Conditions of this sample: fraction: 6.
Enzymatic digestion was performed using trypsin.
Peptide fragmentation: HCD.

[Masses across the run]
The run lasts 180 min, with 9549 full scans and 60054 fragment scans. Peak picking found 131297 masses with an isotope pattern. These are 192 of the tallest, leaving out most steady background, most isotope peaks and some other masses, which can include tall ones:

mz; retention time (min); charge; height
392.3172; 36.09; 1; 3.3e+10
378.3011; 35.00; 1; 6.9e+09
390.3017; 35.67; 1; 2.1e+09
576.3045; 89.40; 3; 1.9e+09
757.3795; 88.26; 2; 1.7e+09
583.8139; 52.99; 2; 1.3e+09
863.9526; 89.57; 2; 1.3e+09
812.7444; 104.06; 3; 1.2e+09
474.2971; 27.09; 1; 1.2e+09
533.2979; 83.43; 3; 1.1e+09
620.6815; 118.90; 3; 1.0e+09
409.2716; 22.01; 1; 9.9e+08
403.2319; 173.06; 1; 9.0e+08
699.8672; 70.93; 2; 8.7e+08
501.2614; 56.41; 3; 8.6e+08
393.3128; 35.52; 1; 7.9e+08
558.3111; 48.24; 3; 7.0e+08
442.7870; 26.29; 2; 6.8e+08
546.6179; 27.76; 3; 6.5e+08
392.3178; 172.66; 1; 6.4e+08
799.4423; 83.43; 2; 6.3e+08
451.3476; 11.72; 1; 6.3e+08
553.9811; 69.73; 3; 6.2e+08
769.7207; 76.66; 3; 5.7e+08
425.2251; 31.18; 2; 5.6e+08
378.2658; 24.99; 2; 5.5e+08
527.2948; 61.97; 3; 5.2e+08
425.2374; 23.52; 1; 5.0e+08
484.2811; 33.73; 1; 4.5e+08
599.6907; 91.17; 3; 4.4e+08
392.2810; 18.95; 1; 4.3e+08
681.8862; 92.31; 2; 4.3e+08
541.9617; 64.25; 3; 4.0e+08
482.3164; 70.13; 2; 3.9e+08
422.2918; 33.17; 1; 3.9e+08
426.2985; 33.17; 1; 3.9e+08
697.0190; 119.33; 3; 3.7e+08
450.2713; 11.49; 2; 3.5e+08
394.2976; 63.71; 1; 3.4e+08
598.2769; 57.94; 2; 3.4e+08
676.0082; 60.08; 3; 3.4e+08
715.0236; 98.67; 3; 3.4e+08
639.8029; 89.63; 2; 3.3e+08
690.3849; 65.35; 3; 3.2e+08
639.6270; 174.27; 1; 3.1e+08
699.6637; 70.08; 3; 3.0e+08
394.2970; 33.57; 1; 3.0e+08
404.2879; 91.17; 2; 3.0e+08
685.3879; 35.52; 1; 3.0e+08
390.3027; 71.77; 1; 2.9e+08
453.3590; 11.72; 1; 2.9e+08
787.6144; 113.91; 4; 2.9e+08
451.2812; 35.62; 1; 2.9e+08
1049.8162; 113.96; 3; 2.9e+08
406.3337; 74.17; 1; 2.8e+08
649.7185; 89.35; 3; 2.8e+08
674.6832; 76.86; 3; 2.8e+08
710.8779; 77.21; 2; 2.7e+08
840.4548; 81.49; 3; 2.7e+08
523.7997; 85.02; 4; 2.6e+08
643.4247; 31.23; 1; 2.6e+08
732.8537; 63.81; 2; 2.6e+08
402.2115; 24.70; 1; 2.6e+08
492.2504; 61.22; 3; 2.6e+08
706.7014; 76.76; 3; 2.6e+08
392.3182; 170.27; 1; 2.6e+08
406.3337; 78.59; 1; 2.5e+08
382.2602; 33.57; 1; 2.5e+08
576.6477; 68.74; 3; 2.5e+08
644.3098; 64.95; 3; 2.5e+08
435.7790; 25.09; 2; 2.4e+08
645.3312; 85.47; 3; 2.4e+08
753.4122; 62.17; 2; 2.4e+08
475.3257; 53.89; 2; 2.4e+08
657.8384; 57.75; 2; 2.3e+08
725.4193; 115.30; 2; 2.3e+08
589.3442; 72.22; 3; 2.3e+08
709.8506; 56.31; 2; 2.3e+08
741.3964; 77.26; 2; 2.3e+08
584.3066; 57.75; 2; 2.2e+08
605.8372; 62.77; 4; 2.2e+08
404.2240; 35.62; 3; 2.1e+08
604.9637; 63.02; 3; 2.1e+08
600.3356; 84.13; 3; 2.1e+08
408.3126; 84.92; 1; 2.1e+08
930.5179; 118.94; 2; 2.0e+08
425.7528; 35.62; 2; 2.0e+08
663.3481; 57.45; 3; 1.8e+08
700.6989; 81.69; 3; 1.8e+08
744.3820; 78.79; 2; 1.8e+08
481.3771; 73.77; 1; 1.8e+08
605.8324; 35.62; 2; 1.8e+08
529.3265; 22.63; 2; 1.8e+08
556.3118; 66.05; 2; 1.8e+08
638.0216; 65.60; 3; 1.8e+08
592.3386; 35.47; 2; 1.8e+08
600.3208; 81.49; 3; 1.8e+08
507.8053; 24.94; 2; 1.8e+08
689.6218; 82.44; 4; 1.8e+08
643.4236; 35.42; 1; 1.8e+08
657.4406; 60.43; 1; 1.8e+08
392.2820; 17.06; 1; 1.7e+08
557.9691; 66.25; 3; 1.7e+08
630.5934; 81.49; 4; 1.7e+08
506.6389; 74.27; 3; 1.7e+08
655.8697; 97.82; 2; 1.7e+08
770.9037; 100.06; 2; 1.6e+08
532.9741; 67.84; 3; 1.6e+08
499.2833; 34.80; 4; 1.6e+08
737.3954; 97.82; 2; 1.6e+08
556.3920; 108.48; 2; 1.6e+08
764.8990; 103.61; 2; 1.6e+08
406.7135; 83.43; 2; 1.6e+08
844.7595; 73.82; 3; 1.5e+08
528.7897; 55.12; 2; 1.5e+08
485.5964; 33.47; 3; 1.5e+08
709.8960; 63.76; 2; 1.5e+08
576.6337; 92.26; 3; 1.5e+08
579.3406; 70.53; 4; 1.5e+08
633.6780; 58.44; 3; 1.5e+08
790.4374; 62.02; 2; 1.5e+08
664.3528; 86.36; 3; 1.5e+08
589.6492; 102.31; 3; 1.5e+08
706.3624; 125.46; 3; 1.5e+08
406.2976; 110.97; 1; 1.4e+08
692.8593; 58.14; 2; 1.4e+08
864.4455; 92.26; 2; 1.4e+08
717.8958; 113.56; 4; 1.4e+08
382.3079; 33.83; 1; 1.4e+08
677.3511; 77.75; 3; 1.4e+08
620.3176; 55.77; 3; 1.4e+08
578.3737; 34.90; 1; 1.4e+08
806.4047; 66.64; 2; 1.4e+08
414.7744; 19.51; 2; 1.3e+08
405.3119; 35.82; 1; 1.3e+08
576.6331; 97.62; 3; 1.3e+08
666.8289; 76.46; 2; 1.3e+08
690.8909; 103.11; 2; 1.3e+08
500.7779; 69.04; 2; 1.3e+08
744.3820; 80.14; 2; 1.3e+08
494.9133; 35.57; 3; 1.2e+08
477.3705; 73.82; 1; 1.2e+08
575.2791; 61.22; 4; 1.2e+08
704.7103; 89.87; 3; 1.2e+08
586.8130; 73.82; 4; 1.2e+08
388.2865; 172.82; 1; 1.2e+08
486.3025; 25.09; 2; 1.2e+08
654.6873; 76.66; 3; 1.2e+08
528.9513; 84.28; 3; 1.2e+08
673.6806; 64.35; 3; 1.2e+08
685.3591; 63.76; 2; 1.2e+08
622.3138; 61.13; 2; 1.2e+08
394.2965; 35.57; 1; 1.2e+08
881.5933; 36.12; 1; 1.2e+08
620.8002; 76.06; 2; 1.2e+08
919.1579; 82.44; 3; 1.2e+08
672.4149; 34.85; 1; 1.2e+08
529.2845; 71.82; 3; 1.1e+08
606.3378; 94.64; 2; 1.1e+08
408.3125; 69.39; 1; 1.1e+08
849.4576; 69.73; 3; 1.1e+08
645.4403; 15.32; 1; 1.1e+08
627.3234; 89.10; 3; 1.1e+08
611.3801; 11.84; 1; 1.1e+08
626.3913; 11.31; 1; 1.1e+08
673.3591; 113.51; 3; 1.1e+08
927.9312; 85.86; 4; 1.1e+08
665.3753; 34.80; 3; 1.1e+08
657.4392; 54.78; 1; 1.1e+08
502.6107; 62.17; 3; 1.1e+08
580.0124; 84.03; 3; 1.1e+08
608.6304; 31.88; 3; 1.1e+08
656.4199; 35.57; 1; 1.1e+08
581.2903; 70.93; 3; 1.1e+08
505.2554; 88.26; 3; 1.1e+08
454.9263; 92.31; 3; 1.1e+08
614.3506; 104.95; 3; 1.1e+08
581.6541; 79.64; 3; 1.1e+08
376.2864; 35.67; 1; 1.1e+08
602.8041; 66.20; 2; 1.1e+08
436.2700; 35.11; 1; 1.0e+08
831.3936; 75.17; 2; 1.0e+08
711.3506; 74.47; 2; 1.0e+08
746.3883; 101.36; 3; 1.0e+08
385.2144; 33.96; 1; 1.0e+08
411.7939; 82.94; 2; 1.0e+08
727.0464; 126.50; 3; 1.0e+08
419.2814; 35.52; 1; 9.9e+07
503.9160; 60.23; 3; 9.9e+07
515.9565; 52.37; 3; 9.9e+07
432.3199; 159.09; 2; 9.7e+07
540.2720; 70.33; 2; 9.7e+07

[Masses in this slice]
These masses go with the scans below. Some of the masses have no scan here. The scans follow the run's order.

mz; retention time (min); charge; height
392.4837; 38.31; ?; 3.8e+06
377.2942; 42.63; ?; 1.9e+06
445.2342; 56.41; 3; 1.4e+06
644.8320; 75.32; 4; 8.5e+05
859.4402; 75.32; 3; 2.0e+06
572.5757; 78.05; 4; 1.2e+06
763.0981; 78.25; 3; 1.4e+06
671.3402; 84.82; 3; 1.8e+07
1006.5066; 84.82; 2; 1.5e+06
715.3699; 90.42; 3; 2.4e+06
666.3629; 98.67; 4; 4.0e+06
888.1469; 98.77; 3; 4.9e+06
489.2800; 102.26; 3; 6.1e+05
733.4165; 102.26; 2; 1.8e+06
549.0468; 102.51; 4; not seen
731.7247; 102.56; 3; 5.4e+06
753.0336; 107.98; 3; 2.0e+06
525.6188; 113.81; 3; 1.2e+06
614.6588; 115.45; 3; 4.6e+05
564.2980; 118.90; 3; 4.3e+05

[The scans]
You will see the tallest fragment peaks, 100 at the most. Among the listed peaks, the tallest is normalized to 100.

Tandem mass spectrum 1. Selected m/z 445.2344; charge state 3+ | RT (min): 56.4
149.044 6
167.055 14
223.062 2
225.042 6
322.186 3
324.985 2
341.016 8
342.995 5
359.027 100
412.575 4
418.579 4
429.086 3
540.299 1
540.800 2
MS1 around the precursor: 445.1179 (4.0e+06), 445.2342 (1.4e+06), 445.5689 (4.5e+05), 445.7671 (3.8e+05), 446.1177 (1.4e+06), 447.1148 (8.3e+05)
Proposed sequence: [+304.2071]-VRS[+79.9663]GVEFR (tentative, 40%)
Fragment ions: 322.186 = y2, 412.575 = prec-98^3+

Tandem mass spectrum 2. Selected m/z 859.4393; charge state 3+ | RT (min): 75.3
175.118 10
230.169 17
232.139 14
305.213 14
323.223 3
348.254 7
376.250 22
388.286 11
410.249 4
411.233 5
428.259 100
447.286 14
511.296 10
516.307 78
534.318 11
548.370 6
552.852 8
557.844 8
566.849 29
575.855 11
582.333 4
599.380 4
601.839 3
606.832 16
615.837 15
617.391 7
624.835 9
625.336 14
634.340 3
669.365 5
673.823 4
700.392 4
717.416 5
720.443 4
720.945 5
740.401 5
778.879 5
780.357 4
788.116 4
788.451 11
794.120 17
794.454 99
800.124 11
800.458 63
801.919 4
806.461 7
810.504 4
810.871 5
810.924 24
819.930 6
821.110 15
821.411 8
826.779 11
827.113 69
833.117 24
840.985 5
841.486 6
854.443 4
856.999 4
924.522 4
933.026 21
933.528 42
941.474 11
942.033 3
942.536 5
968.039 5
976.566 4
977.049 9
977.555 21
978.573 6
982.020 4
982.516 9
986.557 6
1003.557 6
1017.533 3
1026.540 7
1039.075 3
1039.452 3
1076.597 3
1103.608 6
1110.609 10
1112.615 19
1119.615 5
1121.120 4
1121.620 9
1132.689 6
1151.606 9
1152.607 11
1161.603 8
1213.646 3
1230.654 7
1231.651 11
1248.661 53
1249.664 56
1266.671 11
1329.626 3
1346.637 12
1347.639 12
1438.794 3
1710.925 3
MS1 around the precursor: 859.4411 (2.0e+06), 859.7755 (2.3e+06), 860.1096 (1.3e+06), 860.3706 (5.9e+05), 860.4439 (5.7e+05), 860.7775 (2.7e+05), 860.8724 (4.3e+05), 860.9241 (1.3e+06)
Proposed sequence: [+304.2071]-AAS[+79.9663]PSK[+304.2071]PPISNASAT[+79.9663]PVGR (fairly confident, 95%)
Fragment ions: 175.118 = y1, 232.139 = y2, 305.213 = tag ion, 348.254 = a1, 376.250 = b1, 410.249 = y4-18, 411.233 = y4-17, 428.259 = y4, 447.286 = b2, 511.296 = y5-98, 516.307 = b3-98, 566.849 = b6-98^2+, 582.333 = y6-98, 599.380 = internal-PSK[+304.2071]-18, 606.832 = b6-18^2+, 615.837 = b6^2+, 617.391 = internal-PSK[+304.2071], 624.835 = y13-98^2+, 625.336 = y13-98^2+ isotope, 669.365 = y7-98, 673.823 = y13^2+, 700.392 = b5-98, 720.443 = b9-98^2+, 720.945 = b9-98^2+ isotope, 740.401 = y8-98, 780.357 = b5-18, 826.779 = prec-98^3+, 840.985 = y14-98^2+, 841.486 = y14-98^2+ isotope, 854.443 = y9-98, 933.026 = y16-98^2+, 933.528 = y16-98^2+ isotope, 941.474 = y10-98, 982.020 = y16^2+, 1039.452 = y10, 1132.689 = b6-98, 1151.606 = y12-98, 1152.607 = b18-98^2+, 1213.646 = b6-17, 1248.661 = y13-98, 1249.664 = y13-98 isotope, 1346.637 = y13, 1347.639 = y13 isotope

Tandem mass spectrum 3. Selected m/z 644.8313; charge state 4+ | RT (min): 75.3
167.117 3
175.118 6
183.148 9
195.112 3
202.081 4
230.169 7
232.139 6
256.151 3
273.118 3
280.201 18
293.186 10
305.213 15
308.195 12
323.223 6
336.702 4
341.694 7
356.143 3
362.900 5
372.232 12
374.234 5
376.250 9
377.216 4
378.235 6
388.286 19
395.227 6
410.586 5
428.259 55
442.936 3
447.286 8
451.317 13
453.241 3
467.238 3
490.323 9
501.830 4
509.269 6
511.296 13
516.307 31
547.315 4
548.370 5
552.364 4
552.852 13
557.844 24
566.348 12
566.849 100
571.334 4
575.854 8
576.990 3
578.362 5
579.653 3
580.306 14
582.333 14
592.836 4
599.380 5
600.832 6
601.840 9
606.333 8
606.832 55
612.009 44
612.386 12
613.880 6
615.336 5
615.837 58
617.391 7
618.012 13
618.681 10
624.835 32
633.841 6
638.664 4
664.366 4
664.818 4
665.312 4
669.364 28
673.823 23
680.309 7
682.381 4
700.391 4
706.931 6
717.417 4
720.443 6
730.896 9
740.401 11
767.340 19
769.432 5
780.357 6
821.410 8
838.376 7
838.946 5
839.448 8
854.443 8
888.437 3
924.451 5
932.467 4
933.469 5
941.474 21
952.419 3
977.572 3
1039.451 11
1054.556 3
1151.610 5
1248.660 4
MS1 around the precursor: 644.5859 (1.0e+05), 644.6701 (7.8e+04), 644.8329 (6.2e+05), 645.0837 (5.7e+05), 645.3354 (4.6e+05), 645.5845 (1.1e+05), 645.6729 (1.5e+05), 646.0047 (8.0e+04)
The same neutral mass as scan 2, in a different charge state and at about the same time. Recurring here: scan 2's b1, b2, b6^2+, y1, y2, y4, y10 and y13^2+.
Proposed sequence: [+304.2071]-AAS[+79.9663]PSK[+304.2071]PPISNASAT[+79.9663]PVGR (confident, 98%)
Fragment ions: 167.117 = internal-PP-28, 175.118 = y1, 195.112 = internal-PP, 202.081 = internal-SN, 232.139 = y2, 256.151 = y5-98^2+, 273.118 = internal-SNA, 305.213 = tag ion, 308.195 = internal-PPI, 376.250 = b1, 395.227 = internal-PPIS, 428.259 = y4, 447.286 = b2, 509.269 = internal-PPISN, 511.296 = y5-98, 516.307 = b3-98, 566.849 = b6-98^2+, 580.306 = internal-PPISNA, 582.333 = y6-98, 599.380 = internal-PSK[+304.2071]-18, 606.832 = b6-18^2+, 615.837 = b6^2+, 617.391 = internal-PSK[+304.2071], 624.835 = y13-98^2+, 664.366 = b7^2+, 664.818 = y13-18^2+, 665.312 = y13-17^2+, 669.364 = y7-98, 673.823 = y13^2+, 680.309 = y6, 700.391 = b5-98, 720.443 = b9-98^2+, 740.401 = y8-98, 767.340 = y7, 769.432 = b9^2+, 780.357 = b5-18, 838.376 = y8, 854.443 = y9-98, 941.474 = y10-98, 952.419 = y9, 1039.451 = y10, 1054.556 = y11-98, 1151.610 = y12-98, 1248.660 = y13-98

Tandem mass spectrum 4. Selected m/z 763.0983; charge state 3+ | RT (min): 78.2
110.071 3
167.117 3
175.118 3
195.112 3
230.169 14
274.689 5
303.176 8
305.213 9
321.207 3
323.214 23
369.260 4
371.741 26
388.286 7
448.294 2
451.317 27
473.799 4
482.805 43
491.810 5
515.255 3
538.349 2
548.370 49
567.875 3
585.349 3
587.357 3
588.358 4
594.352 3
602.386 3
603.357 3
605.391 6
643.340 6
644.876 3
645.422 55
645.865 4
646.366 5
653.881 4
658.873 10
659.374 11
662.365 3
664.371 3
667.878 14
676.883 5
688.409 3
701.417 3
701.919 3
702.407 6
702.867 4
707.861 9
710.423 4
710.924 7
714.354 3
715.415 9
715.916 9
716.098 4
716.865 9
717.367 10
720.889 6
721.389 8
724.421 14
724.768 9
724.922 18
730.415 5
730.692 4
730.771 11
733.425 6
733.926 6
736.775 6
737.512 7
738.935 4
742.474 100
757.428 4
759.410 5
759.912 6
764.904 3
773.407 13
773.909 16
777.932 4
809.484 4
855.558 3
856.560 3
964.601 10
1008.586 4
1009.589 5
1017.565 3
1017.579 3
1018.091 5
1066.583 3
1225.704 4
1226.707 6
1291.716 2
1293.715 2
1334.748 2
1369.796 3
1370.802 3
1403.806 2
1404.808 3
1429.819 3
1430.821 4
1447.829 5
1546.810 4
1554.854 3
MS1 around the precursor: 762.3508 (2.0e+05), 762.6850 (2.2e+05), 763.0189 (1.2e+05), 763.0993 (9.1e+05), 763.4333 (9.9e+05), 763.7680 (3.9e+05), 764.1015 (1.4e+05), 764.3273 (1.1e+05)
Proposed sequence: [+304.2071]-K[+304.2071]GTS[+79.9663]PGSELPPPK[+304.2071] (confident, 98%)
Fragment ions: 167.117 = internal-PP-28, 195.112 = internal-PP, 274.689 = y2^2+, 305.213 = tag ion, 323.214 = y3^2+, 369.260 = b1^2+, 371.741 = y4^2+, 448.294 = b3^2+, 451.317 = y1, 482.805 = b4-98^2+, 548.370 = y2, 603.357 = b7-98^2+, 643.340 = b7-18^2+, 645.422 = y3, 667.878 = b8-98^2+, 707.861 = b8-18^2+, 716.865 = b8^2+, 717.367 = b8^2+ isotope, 724.421 = b9-98^2+, 724.922 = b9-98^2+ isotope, 737.512 = b1, 742.474 = y4, 757.428 = prec-17^3+, 773.407 = b9^2+, 773.909 = b9^2+ isotope, 855.558 = y5, 856.560 = y5 isotope, 964.601 = b4-98, 1225.704 = y9, 1226.707 = y9 isotope, 1334.748 = b8-98, 1447.829 = b9-98

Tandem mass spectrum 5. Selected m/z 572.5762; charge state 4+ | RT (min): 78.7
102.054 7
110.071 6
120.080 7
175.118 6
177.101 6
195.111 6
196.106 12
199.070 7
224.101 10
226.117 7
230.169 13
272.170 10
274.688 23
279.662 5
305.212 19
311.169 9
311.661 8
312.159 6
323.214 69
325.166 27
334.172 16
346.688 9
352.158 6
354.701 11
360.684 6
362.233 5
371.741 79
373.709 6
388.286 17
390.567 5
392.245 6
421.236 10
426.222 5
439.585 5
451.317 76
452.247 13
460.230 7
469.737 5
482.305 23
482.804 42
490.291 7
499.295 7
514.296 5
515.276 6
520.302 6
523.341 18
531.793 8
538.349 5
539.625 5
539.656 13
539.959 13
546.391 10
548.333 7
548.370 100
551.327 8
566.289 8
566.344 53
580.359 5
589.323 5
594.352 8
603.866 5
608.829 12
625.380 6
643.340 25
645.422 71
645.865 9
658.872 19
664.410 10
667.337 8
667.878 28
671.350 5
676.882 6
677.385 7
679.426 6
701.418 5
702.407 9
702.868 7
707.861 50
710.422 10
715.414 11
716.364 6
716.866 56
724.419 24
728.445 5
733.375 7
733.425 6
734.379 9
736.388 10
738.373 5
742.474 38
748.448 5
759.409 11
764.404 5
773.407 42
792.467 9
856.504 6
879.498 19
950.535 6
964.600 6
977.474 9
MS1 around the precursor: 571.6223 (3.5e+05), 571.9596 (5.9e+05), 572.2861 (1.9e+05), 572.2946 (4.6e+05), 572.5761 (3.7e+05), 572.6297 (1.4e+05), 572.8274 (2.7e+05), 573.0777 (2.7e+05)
Same neutral mass as scan 4, in a different charge state. Recurring here: scan 4's b9^2+, y1, y2, y2^2+, y3, y3^2+, y4 and y4^2+.
Proposed sequence: [+304.2071]-K[+304.2071]GTS[+79.9663]PGSELPPPK[+304.2071] (fairly confident, 85%) or [+304.2071]-K[+304.2071]GT[+79.9663]SPGSELPPPK[+304.2071] (doubtful, 15%)
The peaks do not settle the modification site.
Fragment ions (best match): 102.054 = E immonium, 195.111 = internal-PP, 274.688 = y2^2+, 305.212 = tag ion, 323.214 = y3^2+, 371.741 = y4^2+, 451.317 = y1, 482.804 = b4-98^2+, 531.793 = b4^2+, 548.370 = y2, 608.829 = b6^2+, 643.340 = b7-18^2+, 645.422 = y3, 667.878 = b8-98^2+, 707.861 = b8-18^2+, 716.866 = b8^2+, 724.419 = b9-98^2+, 738.373 = y11-18^2+, 742.474 = y4, 764.404 = b9-18^2+, 773.407 = b9^2+, 964.600 = b4-98

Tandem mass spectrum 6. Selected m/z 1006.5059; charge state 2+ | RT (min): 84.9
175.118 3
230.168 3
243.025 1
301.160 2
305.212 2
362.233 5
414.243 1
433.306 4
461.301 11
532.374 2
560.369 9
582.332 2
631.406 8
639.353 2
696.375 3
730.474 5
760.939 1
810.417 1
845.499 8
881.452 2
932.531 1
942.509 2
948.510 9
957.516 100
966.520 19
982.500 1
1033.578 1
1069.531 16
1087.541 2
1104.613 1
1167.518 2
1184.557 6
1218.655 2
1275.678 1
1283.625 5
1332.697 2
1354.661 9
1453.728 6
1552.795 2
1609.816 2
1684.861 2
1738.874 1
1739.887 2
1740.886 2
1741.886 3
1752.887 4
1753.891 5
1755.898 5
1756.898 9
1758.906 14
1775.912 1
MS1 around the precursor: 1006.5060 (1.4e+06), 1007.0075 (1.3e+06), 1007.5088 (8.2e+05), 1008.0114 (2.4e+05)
Proposed sequence: [+304.2071]-GVVAVDSTANGGPALGS[+79.9663]R (fairly confident, 95%)
Fragment ions: 175.118 = y1, 301.160 = y3-98, 305.212 = tag ion, 362.233 = b1, 414.243 = y4-98, 433.306 = a2, 461.301 = b2, 532.374 = a3, 560.369 = b3, 582.332 = y6-98, 631.406 = b4, 639.353 = y7-98, 696.375 = y8-98, 730.474 = b5, 810.417 = y9-98, 845.499 = b6, 881.452 = y10-98, 932.531 = b7, 957.516 = prec-98^2+, 982.500 = y11-98, 1033.578 = b8, 1069.531 = y12-98, 1104.613 = b9, 1167.518 = y12, 1184.557 = y13-98, 1218.655 = b10, 1275.678 = b11, 1283.625 = y14-98, 1332.697 = b12, 1354.661 = y15-98, 1453.728 = y16-98, 1552.795 = y17-98

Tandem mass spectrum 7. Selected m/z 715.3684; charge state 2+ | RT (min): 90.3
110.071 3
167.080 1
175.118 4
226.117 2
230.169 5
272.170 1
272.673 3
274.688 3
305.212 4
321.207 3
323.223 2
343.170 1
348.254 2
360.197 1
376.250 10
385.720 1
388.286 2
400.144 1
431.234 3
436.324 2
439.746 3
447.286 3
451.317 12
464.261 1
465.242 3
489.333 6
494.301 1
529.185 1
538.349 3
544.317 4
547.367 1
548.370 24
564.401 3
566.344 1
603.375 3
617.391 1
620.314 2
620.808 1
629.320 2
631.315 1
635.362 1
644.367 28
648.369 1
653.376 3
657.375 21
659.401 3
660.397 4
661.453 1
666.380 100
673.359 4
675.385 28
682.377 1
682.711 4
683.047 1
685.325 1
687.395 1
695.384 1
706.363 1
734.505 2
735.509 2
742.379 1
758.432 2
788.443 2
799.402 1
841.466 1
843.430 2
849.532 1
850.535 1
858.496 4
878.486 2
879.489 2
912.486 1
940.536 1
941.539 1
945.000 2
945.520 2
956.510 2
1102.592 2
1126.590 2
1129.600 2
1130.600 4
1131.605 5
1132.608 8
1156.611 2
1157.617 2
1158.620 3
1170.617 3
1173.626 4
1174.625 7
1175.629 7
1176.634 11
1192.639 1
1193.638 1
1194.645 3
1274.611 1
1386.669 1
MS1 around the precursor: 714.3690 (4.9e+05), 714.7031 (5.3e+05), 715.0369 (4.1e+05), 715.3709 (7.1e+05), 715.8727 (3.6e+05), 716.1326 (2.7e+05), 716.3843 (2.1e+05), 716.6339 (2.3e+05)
Proposed sequence: [+304.2071]-ALTS[+79.9663]ELANAR (leaning, 80%) or [+304.2071]-ALT[+79.9663]SELANAR (doubtful, 10%)
The peaks do not settle the modification site.
Fragment ions (best match): 175.118 = y1, 305.212 = tag ion, 343.170 = y3-17, 348.254 = a1, 360.197 = y3, 376.250 = b1, 431.234 = y4, 489.333 = b2, 544.317 = y5, 659.401 = b4-98, 666.380 = prec-98^2+, 673.359 = y6, 706.363 = prec-18^2+, 742.379 = y7-98, 788.443 = b5-98, 843.430 = y8-98, 956.510 = y9-98

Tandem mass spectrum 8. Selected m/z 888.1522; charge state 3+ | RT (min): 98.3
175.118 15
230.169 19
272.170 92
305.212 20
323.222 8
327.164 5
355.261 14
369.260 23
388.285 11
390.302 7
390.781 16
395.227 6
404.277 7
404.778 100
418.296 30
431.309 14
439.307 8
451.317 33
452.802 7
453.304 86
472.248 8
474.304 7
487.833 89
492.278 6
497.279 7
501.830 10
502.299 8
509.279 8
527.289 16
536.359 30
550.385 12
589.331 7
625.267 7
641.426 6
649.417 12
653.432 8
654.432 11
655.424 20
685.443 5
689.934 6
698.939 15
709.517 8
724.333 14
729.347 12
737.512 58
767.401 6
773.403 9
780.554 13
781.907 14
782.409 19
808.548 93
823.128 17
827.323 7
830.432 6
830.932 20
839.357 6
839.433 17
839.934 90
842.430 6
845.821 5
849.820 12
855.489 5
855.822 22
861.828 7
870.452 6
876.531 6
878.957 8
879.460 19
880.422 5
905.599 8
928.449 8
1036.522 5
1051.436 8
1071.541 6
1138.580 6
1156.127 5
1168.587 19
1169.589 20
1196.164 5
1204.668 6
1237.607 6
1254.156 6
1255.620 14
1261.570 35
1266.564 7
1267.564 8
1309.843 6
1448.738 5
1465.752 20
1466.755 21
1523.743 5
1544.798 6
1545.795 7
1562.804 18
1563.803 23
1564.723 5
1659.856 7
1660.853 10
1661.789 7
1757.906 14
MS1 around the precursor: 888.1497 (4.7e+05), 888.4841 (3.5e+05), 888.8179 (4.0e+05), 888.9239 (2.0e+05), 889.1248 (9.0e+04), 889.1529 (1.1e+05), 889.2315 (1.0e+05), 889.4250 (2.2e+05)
Proposed sequence: [+304.2071]-K[+304.2071]APPPPISPTQLSDVSS[+79.9663]PR (fairly confident, 90%) or [+304.2071]-K[+304.2071]APPPPISPTQLSDVS[+79.9663]SPR (doubtful, 5%)
The peaks do not settle the modification site.
Fragment ions (best match): 175.118 = y1, 272.170 = y2, 305.212 = tag ion, 327.164 = internal-PTQ, 369.260 = b1^2+, 395.227 = internal-PPIS, 404.778 = b2^2+, 453.304 = b3^2+, 492.278 = internal-PPPIS, 501.830 = b4^2+, 502.299 = internal-PPPPI, 527.289 = y5-98, 589.331 = internal-PPPPIS, 625.267 = y5, 655.424 = b7^2+, 689.934 = b8-18^2+, 698.939 = b8^2+, 709.517 = a1, 729.347 = y7-98, 737.512 = b1, 780.554 = a2, 781.907 = y15-98^2+, 782.409 = y15-98^2+ isotope, 808.548 = b2, 827.323 = y7, 830.432 = y16-98^2+, 842.430 = y8-98, 855.489 = prec-98^3+, 878.957 = y17-98^2+, 905.599 = b3, 1051.436 = y9-17, 1071.541 = y10-98, 1168.587 = y11-98, 1169.589 = y11-98 isotope, 1255.620 = y12-98, 1266.564 = y11, 1267.564 = y11 isotope, 1309.843 = b7, 1465.752 = y14-98, 1466.755 = y14-98 isotope, 1562.804 = y15-98, 1563.803 = y15-98 isotope, 1659.856 = y16-98, 1660.853 = y16-98 isotope

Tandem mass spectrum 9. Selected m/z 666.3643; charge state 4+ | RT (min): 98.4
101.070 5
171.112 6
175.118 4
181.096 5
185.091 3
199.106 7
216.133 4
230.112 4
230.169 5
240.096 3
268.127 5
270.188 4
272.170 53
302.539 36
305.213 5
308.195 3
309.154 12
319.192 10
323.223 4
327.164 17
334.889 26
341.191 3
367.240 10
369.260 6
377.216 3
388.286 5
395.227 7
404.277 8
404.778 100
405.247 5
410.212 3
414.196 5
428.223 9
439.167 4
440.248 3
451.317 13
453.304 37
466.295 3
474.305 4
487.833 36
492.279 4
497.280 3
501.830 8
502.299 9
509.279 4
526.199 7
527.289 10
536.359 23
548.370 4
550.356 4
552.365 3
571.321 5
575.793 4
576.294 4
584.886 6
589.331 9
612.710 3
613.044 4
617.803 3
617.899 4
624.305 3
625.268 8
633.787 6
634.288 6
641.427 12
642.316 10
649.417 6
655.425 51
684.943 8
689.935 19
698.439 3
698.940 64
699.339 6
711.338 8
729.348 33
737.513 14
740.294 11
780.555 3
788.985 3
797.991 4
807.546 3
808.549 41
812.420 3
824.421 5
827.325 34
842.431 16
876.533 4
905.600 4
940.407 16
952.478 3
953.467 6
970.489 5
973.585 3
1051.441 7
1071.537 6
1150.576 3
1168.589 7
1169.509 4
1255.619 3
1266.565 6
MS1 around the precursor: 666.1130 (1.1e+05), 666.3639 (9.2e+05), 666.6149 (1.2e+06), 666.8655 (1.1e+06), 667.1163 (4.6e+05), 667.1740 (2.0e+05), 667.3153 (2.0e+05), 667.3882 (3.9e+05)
Same neutral mass as scan 8, at another charge and at about the same time. The peaks in common include that scan's b4^2+, b7^2+, b8^2+, y1, y2, y5, y7 and y11.
Proposed sequence: [+304.2071]-K[+304.2071]APPPPISPTQLSDVSS[+79.9663]PR (confident, 98%)
Fragment ions: 101.070 = Q immonium, 171.112 = internal-PT-28, 175.118 = y1, 181.096 = internal-PT-18, 185.091 = internal-SP, 199.106 = internal-PT, 230.112 = internal-TQ, 272.170 = y2, 305.213 = tag ion, 308.195 = internal-PPI, 309.154 = internal-PTQ-18, 327.164 = internal-PTQ, 341.191 = y3-98, 369.260 = b1^2+, 395.227 = internal-PPIS, 404.778 = b2^2+, 405.247 = internal-PPPI, 414.196 = internal-SPTQ, 428.223 = y4-98, 439.167 = y3, 440.248 = internal-PTQL, 453.304 = b3^2+, 492.279 = internal-PPPIS, 501.830 = b4^2+, 502.299 = internal-PPPPI, 526.199 = y4, 527.289 = y5-98, 550.356 = b5^2+, 589.331 = internal-PPPPIS, 625.268 = y5, 633.787 = y11^2+, 634.288 = y11^2+ isotope, 642.316 = y6-98, 655.425 = b7^2+, 689.935 = b8-18^2+, 698.940 = b8^2+, 729.348 = y7-98, 737.513 = b1, 740.294 = y6, 780.555 = a2, 788.985 = b10-18^2+, 797.991 = b10^2+, 808.549 = b2, 827.325 = y7, 842.431 = y8-98, 905.600 = b3, 940.407 = y8, 970.489 = y9-98, 1051.441 = y9-17, 1071.537 = y10-98, 1168.589 = y11-98, 1169.509 = y10, 1255.619 = y12-98, 1266.565 = y11

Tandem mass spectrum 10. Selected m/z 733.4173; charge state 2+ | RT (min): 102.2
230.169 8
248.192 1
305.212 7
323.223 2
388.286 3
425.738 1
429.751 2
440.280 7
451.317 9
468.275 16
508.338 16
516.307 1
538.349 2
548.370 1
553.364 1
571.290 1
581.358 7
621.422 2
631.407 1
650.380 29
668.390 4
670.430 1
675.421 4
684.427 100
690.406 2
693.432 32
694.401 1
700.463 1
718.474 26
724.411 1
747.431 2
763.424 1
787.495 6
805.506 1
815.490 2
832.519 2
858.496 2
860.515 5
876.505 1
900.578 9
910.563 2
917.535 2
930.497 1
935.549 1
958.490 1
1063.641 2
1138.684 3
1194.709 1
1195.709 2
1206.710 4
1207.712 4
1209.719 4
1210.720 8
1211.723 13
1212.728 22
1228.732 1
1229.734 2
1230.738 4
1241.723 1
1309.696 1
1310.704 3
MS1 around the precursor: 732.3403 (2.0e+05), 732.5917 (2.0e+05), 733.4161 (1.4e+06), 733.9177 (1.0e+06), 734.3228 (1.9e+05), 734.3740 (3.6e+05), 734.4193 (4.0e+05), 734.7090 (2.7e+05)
Proposed sequence: [+304.2071]-YLS[+79.9663]PIGK[+304.2071] (fairly confident, 85%) or [+304.2071]-YLS[+79.9663]PLGK[+304.2071] (doubtful, 15%)
These differ only by I and L, which have the same mass.
Fragment ions (best match): 305.212 = tag ion, 440.280 = a1, 451.317 = y1, 468.275 = b1, 508.338 = y2, 553.364 = a2, 581.358 = b2, 621.422 = y3, 650.380 = b3-98, 684.427 = prec-98^2+, 700.463 = y4-18, 718.474 = y4, 724.411 = prec-18^2+, 747.431 = b4-98, 787.495 = y5-98, 860.515 = b5-98, 900.578 = y6-98, 917.535 = b6-98, 930.497 = a5, 958.490 = b5

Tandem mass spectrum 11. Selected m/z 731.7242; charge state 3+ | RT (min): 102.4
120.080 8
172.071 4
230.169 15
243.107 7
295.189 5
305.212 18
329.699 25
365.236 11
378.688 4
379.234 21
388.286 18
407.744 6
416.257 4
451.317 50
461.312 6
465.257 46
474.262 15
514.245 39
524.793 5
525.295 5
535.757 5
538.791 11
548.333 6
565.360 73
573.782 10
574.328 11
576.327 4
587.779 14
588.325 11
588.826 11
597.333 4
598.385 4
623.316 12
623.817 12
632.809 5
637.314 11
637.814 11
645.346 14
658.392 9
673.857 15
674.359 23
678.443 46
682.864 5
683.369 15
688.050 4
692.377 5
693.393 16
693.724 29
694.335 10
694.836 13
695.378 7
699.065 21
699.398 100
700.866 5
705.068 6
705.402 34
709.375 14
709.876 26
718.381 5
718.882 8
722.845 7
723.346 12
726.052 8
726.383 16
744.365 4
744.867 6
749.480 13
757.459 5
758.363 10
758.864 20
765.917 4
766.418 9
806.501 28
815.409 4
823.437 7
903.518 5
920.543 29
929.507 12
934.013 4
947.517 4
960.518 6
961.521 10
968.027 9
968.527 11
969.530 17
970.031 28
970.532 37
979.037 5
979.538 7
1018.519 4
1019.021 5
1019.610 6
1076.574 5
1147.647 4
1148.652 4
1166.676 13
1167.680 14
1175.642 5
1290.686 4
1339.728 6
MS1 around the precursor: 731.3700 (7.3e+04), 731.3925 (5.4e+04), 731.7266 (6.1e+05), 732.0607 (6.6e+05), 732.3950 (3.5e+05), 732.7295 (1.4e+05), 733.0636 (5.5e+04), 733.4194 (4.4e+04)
Proposed sequence: [+304.2071]-RQS[+79.9663]VGDFVNGALNK[+304.2071] (confident, 99%)
Fragment ions: 120.080 = F immonium, 172.071 = internal-NG, 243.107 = internal-NGA, 295.189 = b2^2+, 305.212 = tag ion, 329.699 = b3-98^2+, 378.688 = b3^2+, 379.234 = b4-98^2+, 407.744 = b5-98^2+, 451.317 = y1, 461.312 = b1, 465.257 = b6-98^2+, 514.245 = b6^2+, 538.791 = b7-98^2+, 548.333 = y2-17, 565.360 = y2, 587.779 = b7^2+, 588.325 = b8-98^2+, 588.826 = b8-98^2+ isotope, 637.314 = b8^2+, 637.814 = b8^2+ isotope, 645.346 = b9-98^2+, 658.392 = b3-98, 673.857 = b10-98^2+, 674.359 = b10-98^2+ isotope, 678.443 = y3, 694.335 = b9^2+, 694.836 = b9^2+ isotope, 699.065 = prec-98^3+, 709.375 = b11-98^2+, 722.845 = b10^2+, 726.052 = prec-17^3+, 726.383 = prec-17^3+ isotope, 749.480 = y4, 757.459 = b4-98, 758.363 = b11^2+, 765.917 = b12-98^2+, 806.501 = y5, 903.518 = y6-17, 920.543 = y6, 929.507 = b6-98, 1019.610 = y7, 1076.574 = b7-98, 1166.676 = y8, 1167.680 = y8 isotope, 1175.642 = b8-98

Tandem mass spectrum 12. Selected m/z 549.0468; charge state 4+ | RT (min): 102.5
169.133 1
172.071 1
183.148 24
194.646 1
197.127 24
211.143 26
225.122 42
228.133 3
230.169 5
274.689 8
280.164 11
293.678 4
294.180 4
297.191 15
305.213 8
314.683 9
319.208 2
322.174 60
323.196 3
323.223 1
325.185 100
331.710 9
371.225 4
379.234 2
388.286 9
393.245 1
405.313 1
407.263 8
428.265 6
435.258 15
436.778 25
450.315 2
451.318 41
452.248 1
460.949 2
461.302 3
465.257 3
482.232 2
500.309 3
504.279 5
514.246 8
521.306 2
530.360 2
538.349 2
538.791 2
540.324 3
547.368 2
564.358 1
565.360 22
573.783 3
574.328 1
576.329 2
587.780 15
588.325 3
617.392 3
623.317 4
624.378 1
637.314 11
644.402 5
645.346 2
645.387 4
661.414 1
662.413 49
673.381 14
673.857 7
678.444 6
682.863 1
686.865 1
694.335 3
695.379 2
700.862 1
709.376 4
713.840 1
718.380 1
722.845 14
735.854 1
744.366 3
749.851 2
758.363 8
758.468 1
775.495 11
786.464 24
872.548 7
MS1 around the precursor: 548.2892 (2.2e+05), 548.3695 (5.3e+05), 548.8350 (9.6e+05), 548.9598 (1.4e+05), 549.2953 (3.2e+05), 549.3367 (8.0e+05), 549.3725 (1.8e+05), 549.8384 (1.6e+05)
The same neutral mass as scan 11, in a different charge state and at about the same time. Shared peaks include scan 11's b7^2+, b8^2+, b9^2+, b10^2+, b11^2+, y1, y2 and y3.
Proposed sequence: [+304.2071]-RQS[+79.9663]VGDFVNGALNK[+304.2071] (fairly confident, 85%)
Fragment ions: 305.213 = tag ion, 379.234 = b4-98^2+, 451.318 = y1, 465.257 = b6-98^2+, 514.246 = b6^2+, 538.791 = b7-98^2+, 565.360 = y2, 587.780 = b7^2+, 588.325 = b8-98^2+, 637.314 = b8^2+, 645.346 = b9-98^2+, 661.414 = y3-17, 673.857 = b10-98^2+, 678.444 = y3, 694.335 = b9^2+, 709.376 = b11-98^2+, 713.840 = b10-18^2+, 722.845 = b10^2+, 749.851 = b11-17^2+, 758.363 = b11^2+

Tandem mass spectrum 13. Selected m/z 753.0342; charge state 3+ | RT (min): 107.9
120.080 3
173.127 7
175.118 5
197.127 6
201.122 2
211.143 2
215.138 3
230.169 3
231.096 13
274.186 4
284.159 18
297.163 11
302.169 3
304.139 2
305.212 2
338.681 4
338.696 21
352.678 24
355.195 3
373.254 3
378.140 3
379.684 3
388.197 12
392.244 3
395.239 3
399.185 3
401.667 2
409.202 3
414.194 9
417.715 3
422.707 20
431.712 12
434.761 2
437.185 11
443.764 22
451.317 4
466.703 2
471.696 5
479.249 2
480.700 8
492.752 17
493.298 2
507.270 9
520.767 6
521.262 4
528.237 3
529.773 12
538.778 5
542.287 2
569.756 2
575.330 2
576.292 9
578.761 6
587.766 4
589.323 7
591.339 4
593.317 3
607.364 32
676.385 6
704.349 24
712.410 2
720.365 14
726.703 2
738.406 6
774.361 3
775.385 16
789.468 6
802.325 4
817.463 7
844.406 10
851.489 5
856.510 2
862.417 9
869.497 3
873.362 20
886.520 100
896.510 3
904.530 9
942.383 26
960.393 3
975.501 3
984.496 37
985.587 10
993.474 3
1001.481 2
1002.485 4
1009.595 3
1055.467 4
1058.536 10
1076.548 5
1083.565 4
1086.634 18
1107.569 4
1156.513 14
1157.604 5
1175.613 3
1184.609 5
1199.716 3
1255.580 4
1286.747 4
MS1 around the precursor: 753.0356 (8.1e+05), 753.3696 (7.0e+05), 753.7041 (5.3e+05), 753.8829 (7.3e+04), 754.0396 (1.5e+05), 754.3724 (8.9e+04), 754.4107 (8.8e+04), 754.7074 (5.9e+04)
Proposed sequence: [+304.2071]-SDS[+79.9663]QASLTVPLS[+79.9663]PHVVR (fairly confident, 95%)
Fragment ions: 173.127 = internal-SL-28, 175.118 = y1, 197.127 = internal-VP, 201.122 = internal-SL, 211.143 = internal-PL, 215.138 = internal-LT, 274.186 = y2, 284.159 = internal-SLT-18, 302.169 = internal-SLT, 305.212 = tag ion, 338.696 = y6-98^2+, 373.254 = y3, 378.140 = internal-PLS[+79.9663], 392.244 = b1, 395.239 = y7-98^2+, 443.764 = y8-98^2+, 492.752 = y8^2+, 493.298 = y9-98^2+, 507.270 = b2, 542.287 = y9^2+, 576.292 = b3-98, 607.364 = y5, 676.385 = y6-98, 704.349 = b4-98, 774.361 = y6, 775.385 = b5-98, 789.468 = y7-98, 802.325 = b4, 862.417 = b6-98, 873.362 = b5, 886.520 = y8-98, 942.383 = b6-18, 960.393 = b6, 975.501 = b7-98, 984.496 = y8, 985.587 = y9-98, 1055.467 = b7-18, 1076.548 = b8-98, 1083.565 = y9, 1086.634 = y10-98, 1156.513 = b8-18, 1175.613 = b9-98, 1184.609 = y10, 1199.716 = y11-98, 1255.580 = b9-18, 1286.747 = y12-98

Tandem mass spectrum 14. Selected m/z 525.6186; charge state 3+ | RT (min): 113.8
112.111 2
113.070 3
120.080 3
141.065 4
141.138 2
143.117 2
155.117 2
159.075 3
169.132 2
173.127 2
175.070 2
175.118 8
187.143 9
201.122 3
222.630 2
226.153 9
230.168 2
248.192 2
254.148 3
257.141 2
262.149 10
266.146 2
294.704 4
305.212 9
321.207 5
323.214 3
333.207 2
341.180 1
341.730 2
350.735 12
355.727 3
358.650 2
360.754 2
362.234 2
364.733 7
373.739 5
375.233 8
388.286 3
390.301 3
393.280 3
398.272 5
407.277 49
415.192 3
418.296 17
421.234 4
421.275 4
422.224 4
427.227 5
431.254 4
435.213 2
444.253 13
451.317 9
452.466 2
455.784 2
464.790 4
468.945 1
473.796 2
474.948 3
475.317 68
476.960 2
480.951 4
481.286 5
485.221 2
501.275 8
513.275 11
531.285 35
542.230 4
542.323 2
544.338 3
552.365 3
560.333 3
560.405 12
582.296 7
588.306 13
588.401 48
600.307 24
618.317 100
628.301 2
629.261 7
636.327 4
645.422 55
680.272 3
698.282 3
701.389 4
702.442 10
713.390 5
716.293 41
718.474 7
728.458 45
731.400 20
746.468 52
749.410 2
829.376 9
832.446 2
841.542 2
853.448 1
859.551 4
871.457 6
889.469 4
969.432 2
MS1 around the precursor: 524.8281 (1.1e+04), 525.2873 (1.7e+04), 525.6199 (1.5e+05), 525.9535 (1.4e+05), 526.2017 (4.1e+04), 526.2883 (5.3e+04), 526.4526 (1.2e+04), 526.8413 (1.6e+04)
Proposed sequence: [+304.2071]-LGLGTLSSS[+79.9663]LSR (confident, 98%)
Fragment ions: 141.065 = internal-GT-18, 159.075 = internal-GT, 173.127 = internal-LS-28, 175.070 = internal-SS, 175.118 = y1, 201.122 = internal-LS, 222.630 = y4-98^2+, 262.149 = y2, 266.146 = y5-98^2+, 305.212 = tag ion, 358.650 = y6^2+, 375.233 = y3, 390.301 = a1, 415.192 = y7^2+, 418.296 = b1, 444.253 = y4-98, 475.317 = b2, 485.221 = y9-18^2+, 531.285 = y5-98, 542.230 = y4, 560.405 = a3, 588.401 = b3, 618.317 = y6-98, 629.261 = y5, 645.422 = b4, 698.282 = y6-18, 716.293 = y6, 718.474 = a5, 728.458 = b5-18, 731.400 = y7-98, 746.468 = b5, 829.376 = y7, 832.446 = y8-98, 841.542 = b6-18, 859.551 = b6, 889.469 = y9-98, 969.432 = y9-18

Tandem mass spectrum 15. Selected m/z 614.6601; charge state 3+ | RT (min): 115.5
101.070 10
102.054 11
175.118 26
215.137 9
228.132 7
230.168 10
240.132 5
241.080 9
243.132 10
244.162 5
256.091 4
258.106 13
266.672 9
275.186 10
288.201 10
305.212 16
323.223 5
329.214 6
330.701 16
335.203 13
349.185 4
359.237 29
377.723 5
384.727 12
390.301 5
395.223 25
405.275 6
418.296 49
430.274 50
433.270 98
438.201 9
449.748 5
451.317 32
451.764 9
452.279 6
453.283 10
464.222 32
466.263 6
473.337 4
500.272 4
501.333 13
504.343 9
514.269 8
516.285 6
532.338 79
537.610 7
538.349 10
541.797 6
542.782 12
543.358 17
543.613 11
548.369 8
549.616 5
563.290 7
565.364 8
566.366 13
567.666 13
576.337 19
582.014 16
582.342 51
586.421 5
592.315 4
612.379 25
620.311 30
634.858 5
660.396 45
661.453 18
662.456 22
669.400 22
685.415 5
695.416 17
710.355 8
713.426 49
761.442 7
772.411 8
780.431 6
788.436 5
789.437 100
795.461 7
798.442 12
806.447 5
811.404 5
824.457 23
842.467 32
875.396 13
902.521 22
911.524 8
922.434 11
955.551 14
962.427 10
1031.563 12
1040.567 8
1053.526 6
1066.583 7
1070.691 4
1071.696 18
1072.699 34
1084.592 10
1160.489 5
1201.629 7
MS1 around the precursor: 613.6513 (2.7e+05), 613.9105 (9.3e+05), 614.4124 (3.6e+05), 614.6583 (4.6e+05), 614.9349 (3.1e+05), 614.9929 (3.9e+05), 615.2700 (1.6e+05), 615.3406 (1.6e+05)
Proposed sequence: [+304.2071]-QVQELETS[+79.9663]LAALR (confident, 99%)
Fragment ions: 101.070 = Q immonium, 102.054 = E immonium, 175.118 = y1, 215.137 = internal-EL-28, 228.132 = internal-VQ, 243.132 = internal-EL, 258.106 = internal-QE, 288.201 = y2, 305.212 = tag ion, 359.237 = y3, 405.275 = a1, 430.274 = y4, 433.270 = b1, 504.343 = a2, 532.338 = b2, 543.358 = y5, 612.379 = y6-98, 660.396 = b3, 710.355 = y6, 713.426 = y7-98, 761.442 = a4, 772.411 = b4-17, 789.437 = b4, 811.404 = y7, 842.467 = y8-98, 902.521 = b5, 922.434 = y8-18, 955.551 = y9-98, 1031.563 = b6, 1053.526 = y9, 1084.592 = y10-98, 1201.629 = b8-98

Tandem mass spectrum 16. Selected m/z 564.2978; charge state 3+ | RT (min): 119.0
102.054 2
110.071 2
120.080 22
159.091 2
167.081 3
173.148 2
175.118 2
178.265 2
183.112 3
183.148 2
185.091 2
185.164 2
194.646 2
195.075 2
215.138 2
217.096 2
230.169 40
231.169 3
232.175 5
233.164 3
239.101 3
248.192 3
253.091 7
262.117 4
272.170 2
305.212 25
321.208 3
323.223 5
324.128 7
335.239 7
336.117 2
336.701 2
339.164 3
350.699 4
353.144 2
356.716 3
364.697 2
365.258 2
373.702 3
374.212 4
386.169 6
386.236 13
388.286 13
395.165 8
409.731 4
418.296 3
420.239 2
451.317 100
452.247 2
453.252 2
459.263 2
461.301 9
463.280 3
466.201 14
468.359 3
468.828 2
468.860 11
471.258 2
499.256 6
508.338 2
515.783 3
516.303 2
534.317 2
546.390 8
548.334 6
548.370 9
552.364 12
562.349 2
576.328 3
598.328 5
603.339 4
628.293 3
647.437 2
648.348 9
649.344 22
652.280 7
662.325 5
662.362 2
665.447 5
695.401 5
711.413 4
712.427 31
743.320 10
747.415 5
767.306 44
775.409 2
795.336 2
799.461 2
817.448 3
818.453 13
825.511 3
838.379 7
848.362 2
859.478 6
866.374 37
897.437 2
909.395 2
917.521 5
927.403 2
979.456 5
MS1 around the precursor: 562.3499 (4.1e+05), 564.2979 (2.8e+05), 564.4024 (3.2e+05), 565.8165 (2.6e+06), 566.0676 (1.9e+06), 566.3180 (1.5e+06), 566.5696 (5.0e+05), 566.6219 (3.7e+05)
Proposed sequence: DHAAAWDVIFNK[+304.2071] (confident, 99%)
Fragment ions: 110.071 = H immonium, 120.080 = F immonium, 159.091 = W immonium, 253.091 = b2, 262.117 = internal-FN, 305.212 = tag ion, 324.128 = b3, 356.716 = y3^2+, 395.165 = b4, 451.317 = y1, 466.201 = b5, 548.334 = y2-17, 652.280 = b6, 695.401 = y3-17, 712.427 = y3, 767.306 = b7, 825.511 = y4, 838.379 = a8, 848.362 = b8-18, 866.374 = b8, 979.456 = b9

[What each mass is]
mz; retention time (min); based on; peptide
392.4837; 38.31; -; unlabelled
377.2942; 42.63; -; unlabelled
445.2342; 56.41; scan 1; [+304.2071]-VRS[+79.9663]GVEFR (only a guess)
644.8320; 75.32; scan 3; [+304.2071]-AAS[+79.9663]PSK[+304.2071]PPISNASAT[+79.9663]PVGR
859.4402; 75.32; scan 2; [+304.2071]-AAS[+79.9663]PSK[+304.2071]PPISNASAT[+79.9663]PVGR
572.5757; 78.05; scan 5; [+304.2071]-K[+304.2071]GTS[+79.9663]PGSELPPPK[+304.2071] (site uncertain)
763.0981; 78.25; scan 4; [+304.2071]-K[+304.2071]GTS[+79.9663]PGSELPPPK[+304.2071]
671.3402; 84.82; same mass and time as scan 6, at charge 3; [+304.2071]-GVVAVDSTANGGPALGS[+79.9663]R
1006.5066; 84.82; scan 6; [+304.2071]-GVVAVDSTANGGPALGS[+79.9663]R
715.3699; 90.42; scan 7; [+304.2071]-ALTS[+79.9663]ELANAR (site uncertain)
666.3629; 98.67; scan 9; [+304.2071]-K[+304.2071]APPPPISPTQLSDVSS[+79.9663]PR
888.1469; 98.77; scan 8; [+304.2071]-K[+304.2071]APPPPISPTQLSDVSS[+79.9663]PR (site uncertain)
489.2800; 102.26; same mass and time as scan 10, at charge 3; [+304.2071]-YLS[+79.9663]PIGK[+304.2071]
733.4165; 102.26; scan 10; [+304.2071]-YLS[+79.9663]PIGK[+304.2071]
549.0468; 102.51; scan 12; [+304.2071]-RQS[+79.9663]VGDFVNGALNK[+304.2071]
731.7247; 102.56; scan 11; [+304.2071]-RQS[+79.9663]VGDFVNGALNK[+304.2071]
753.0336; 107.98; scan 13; [+304.2071]-SDS[+79.9663]QASLTVPLS[+79.9663]PHVVR
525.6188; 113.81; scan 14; [+304.2071]-LGLGTLSSS[+79.9663]LSR
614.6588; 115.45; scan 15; [+304.2071]-QVQELETS[+79.9663]LAALR
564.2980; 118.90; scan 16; DHAAAWDVIFNK[+304.2071]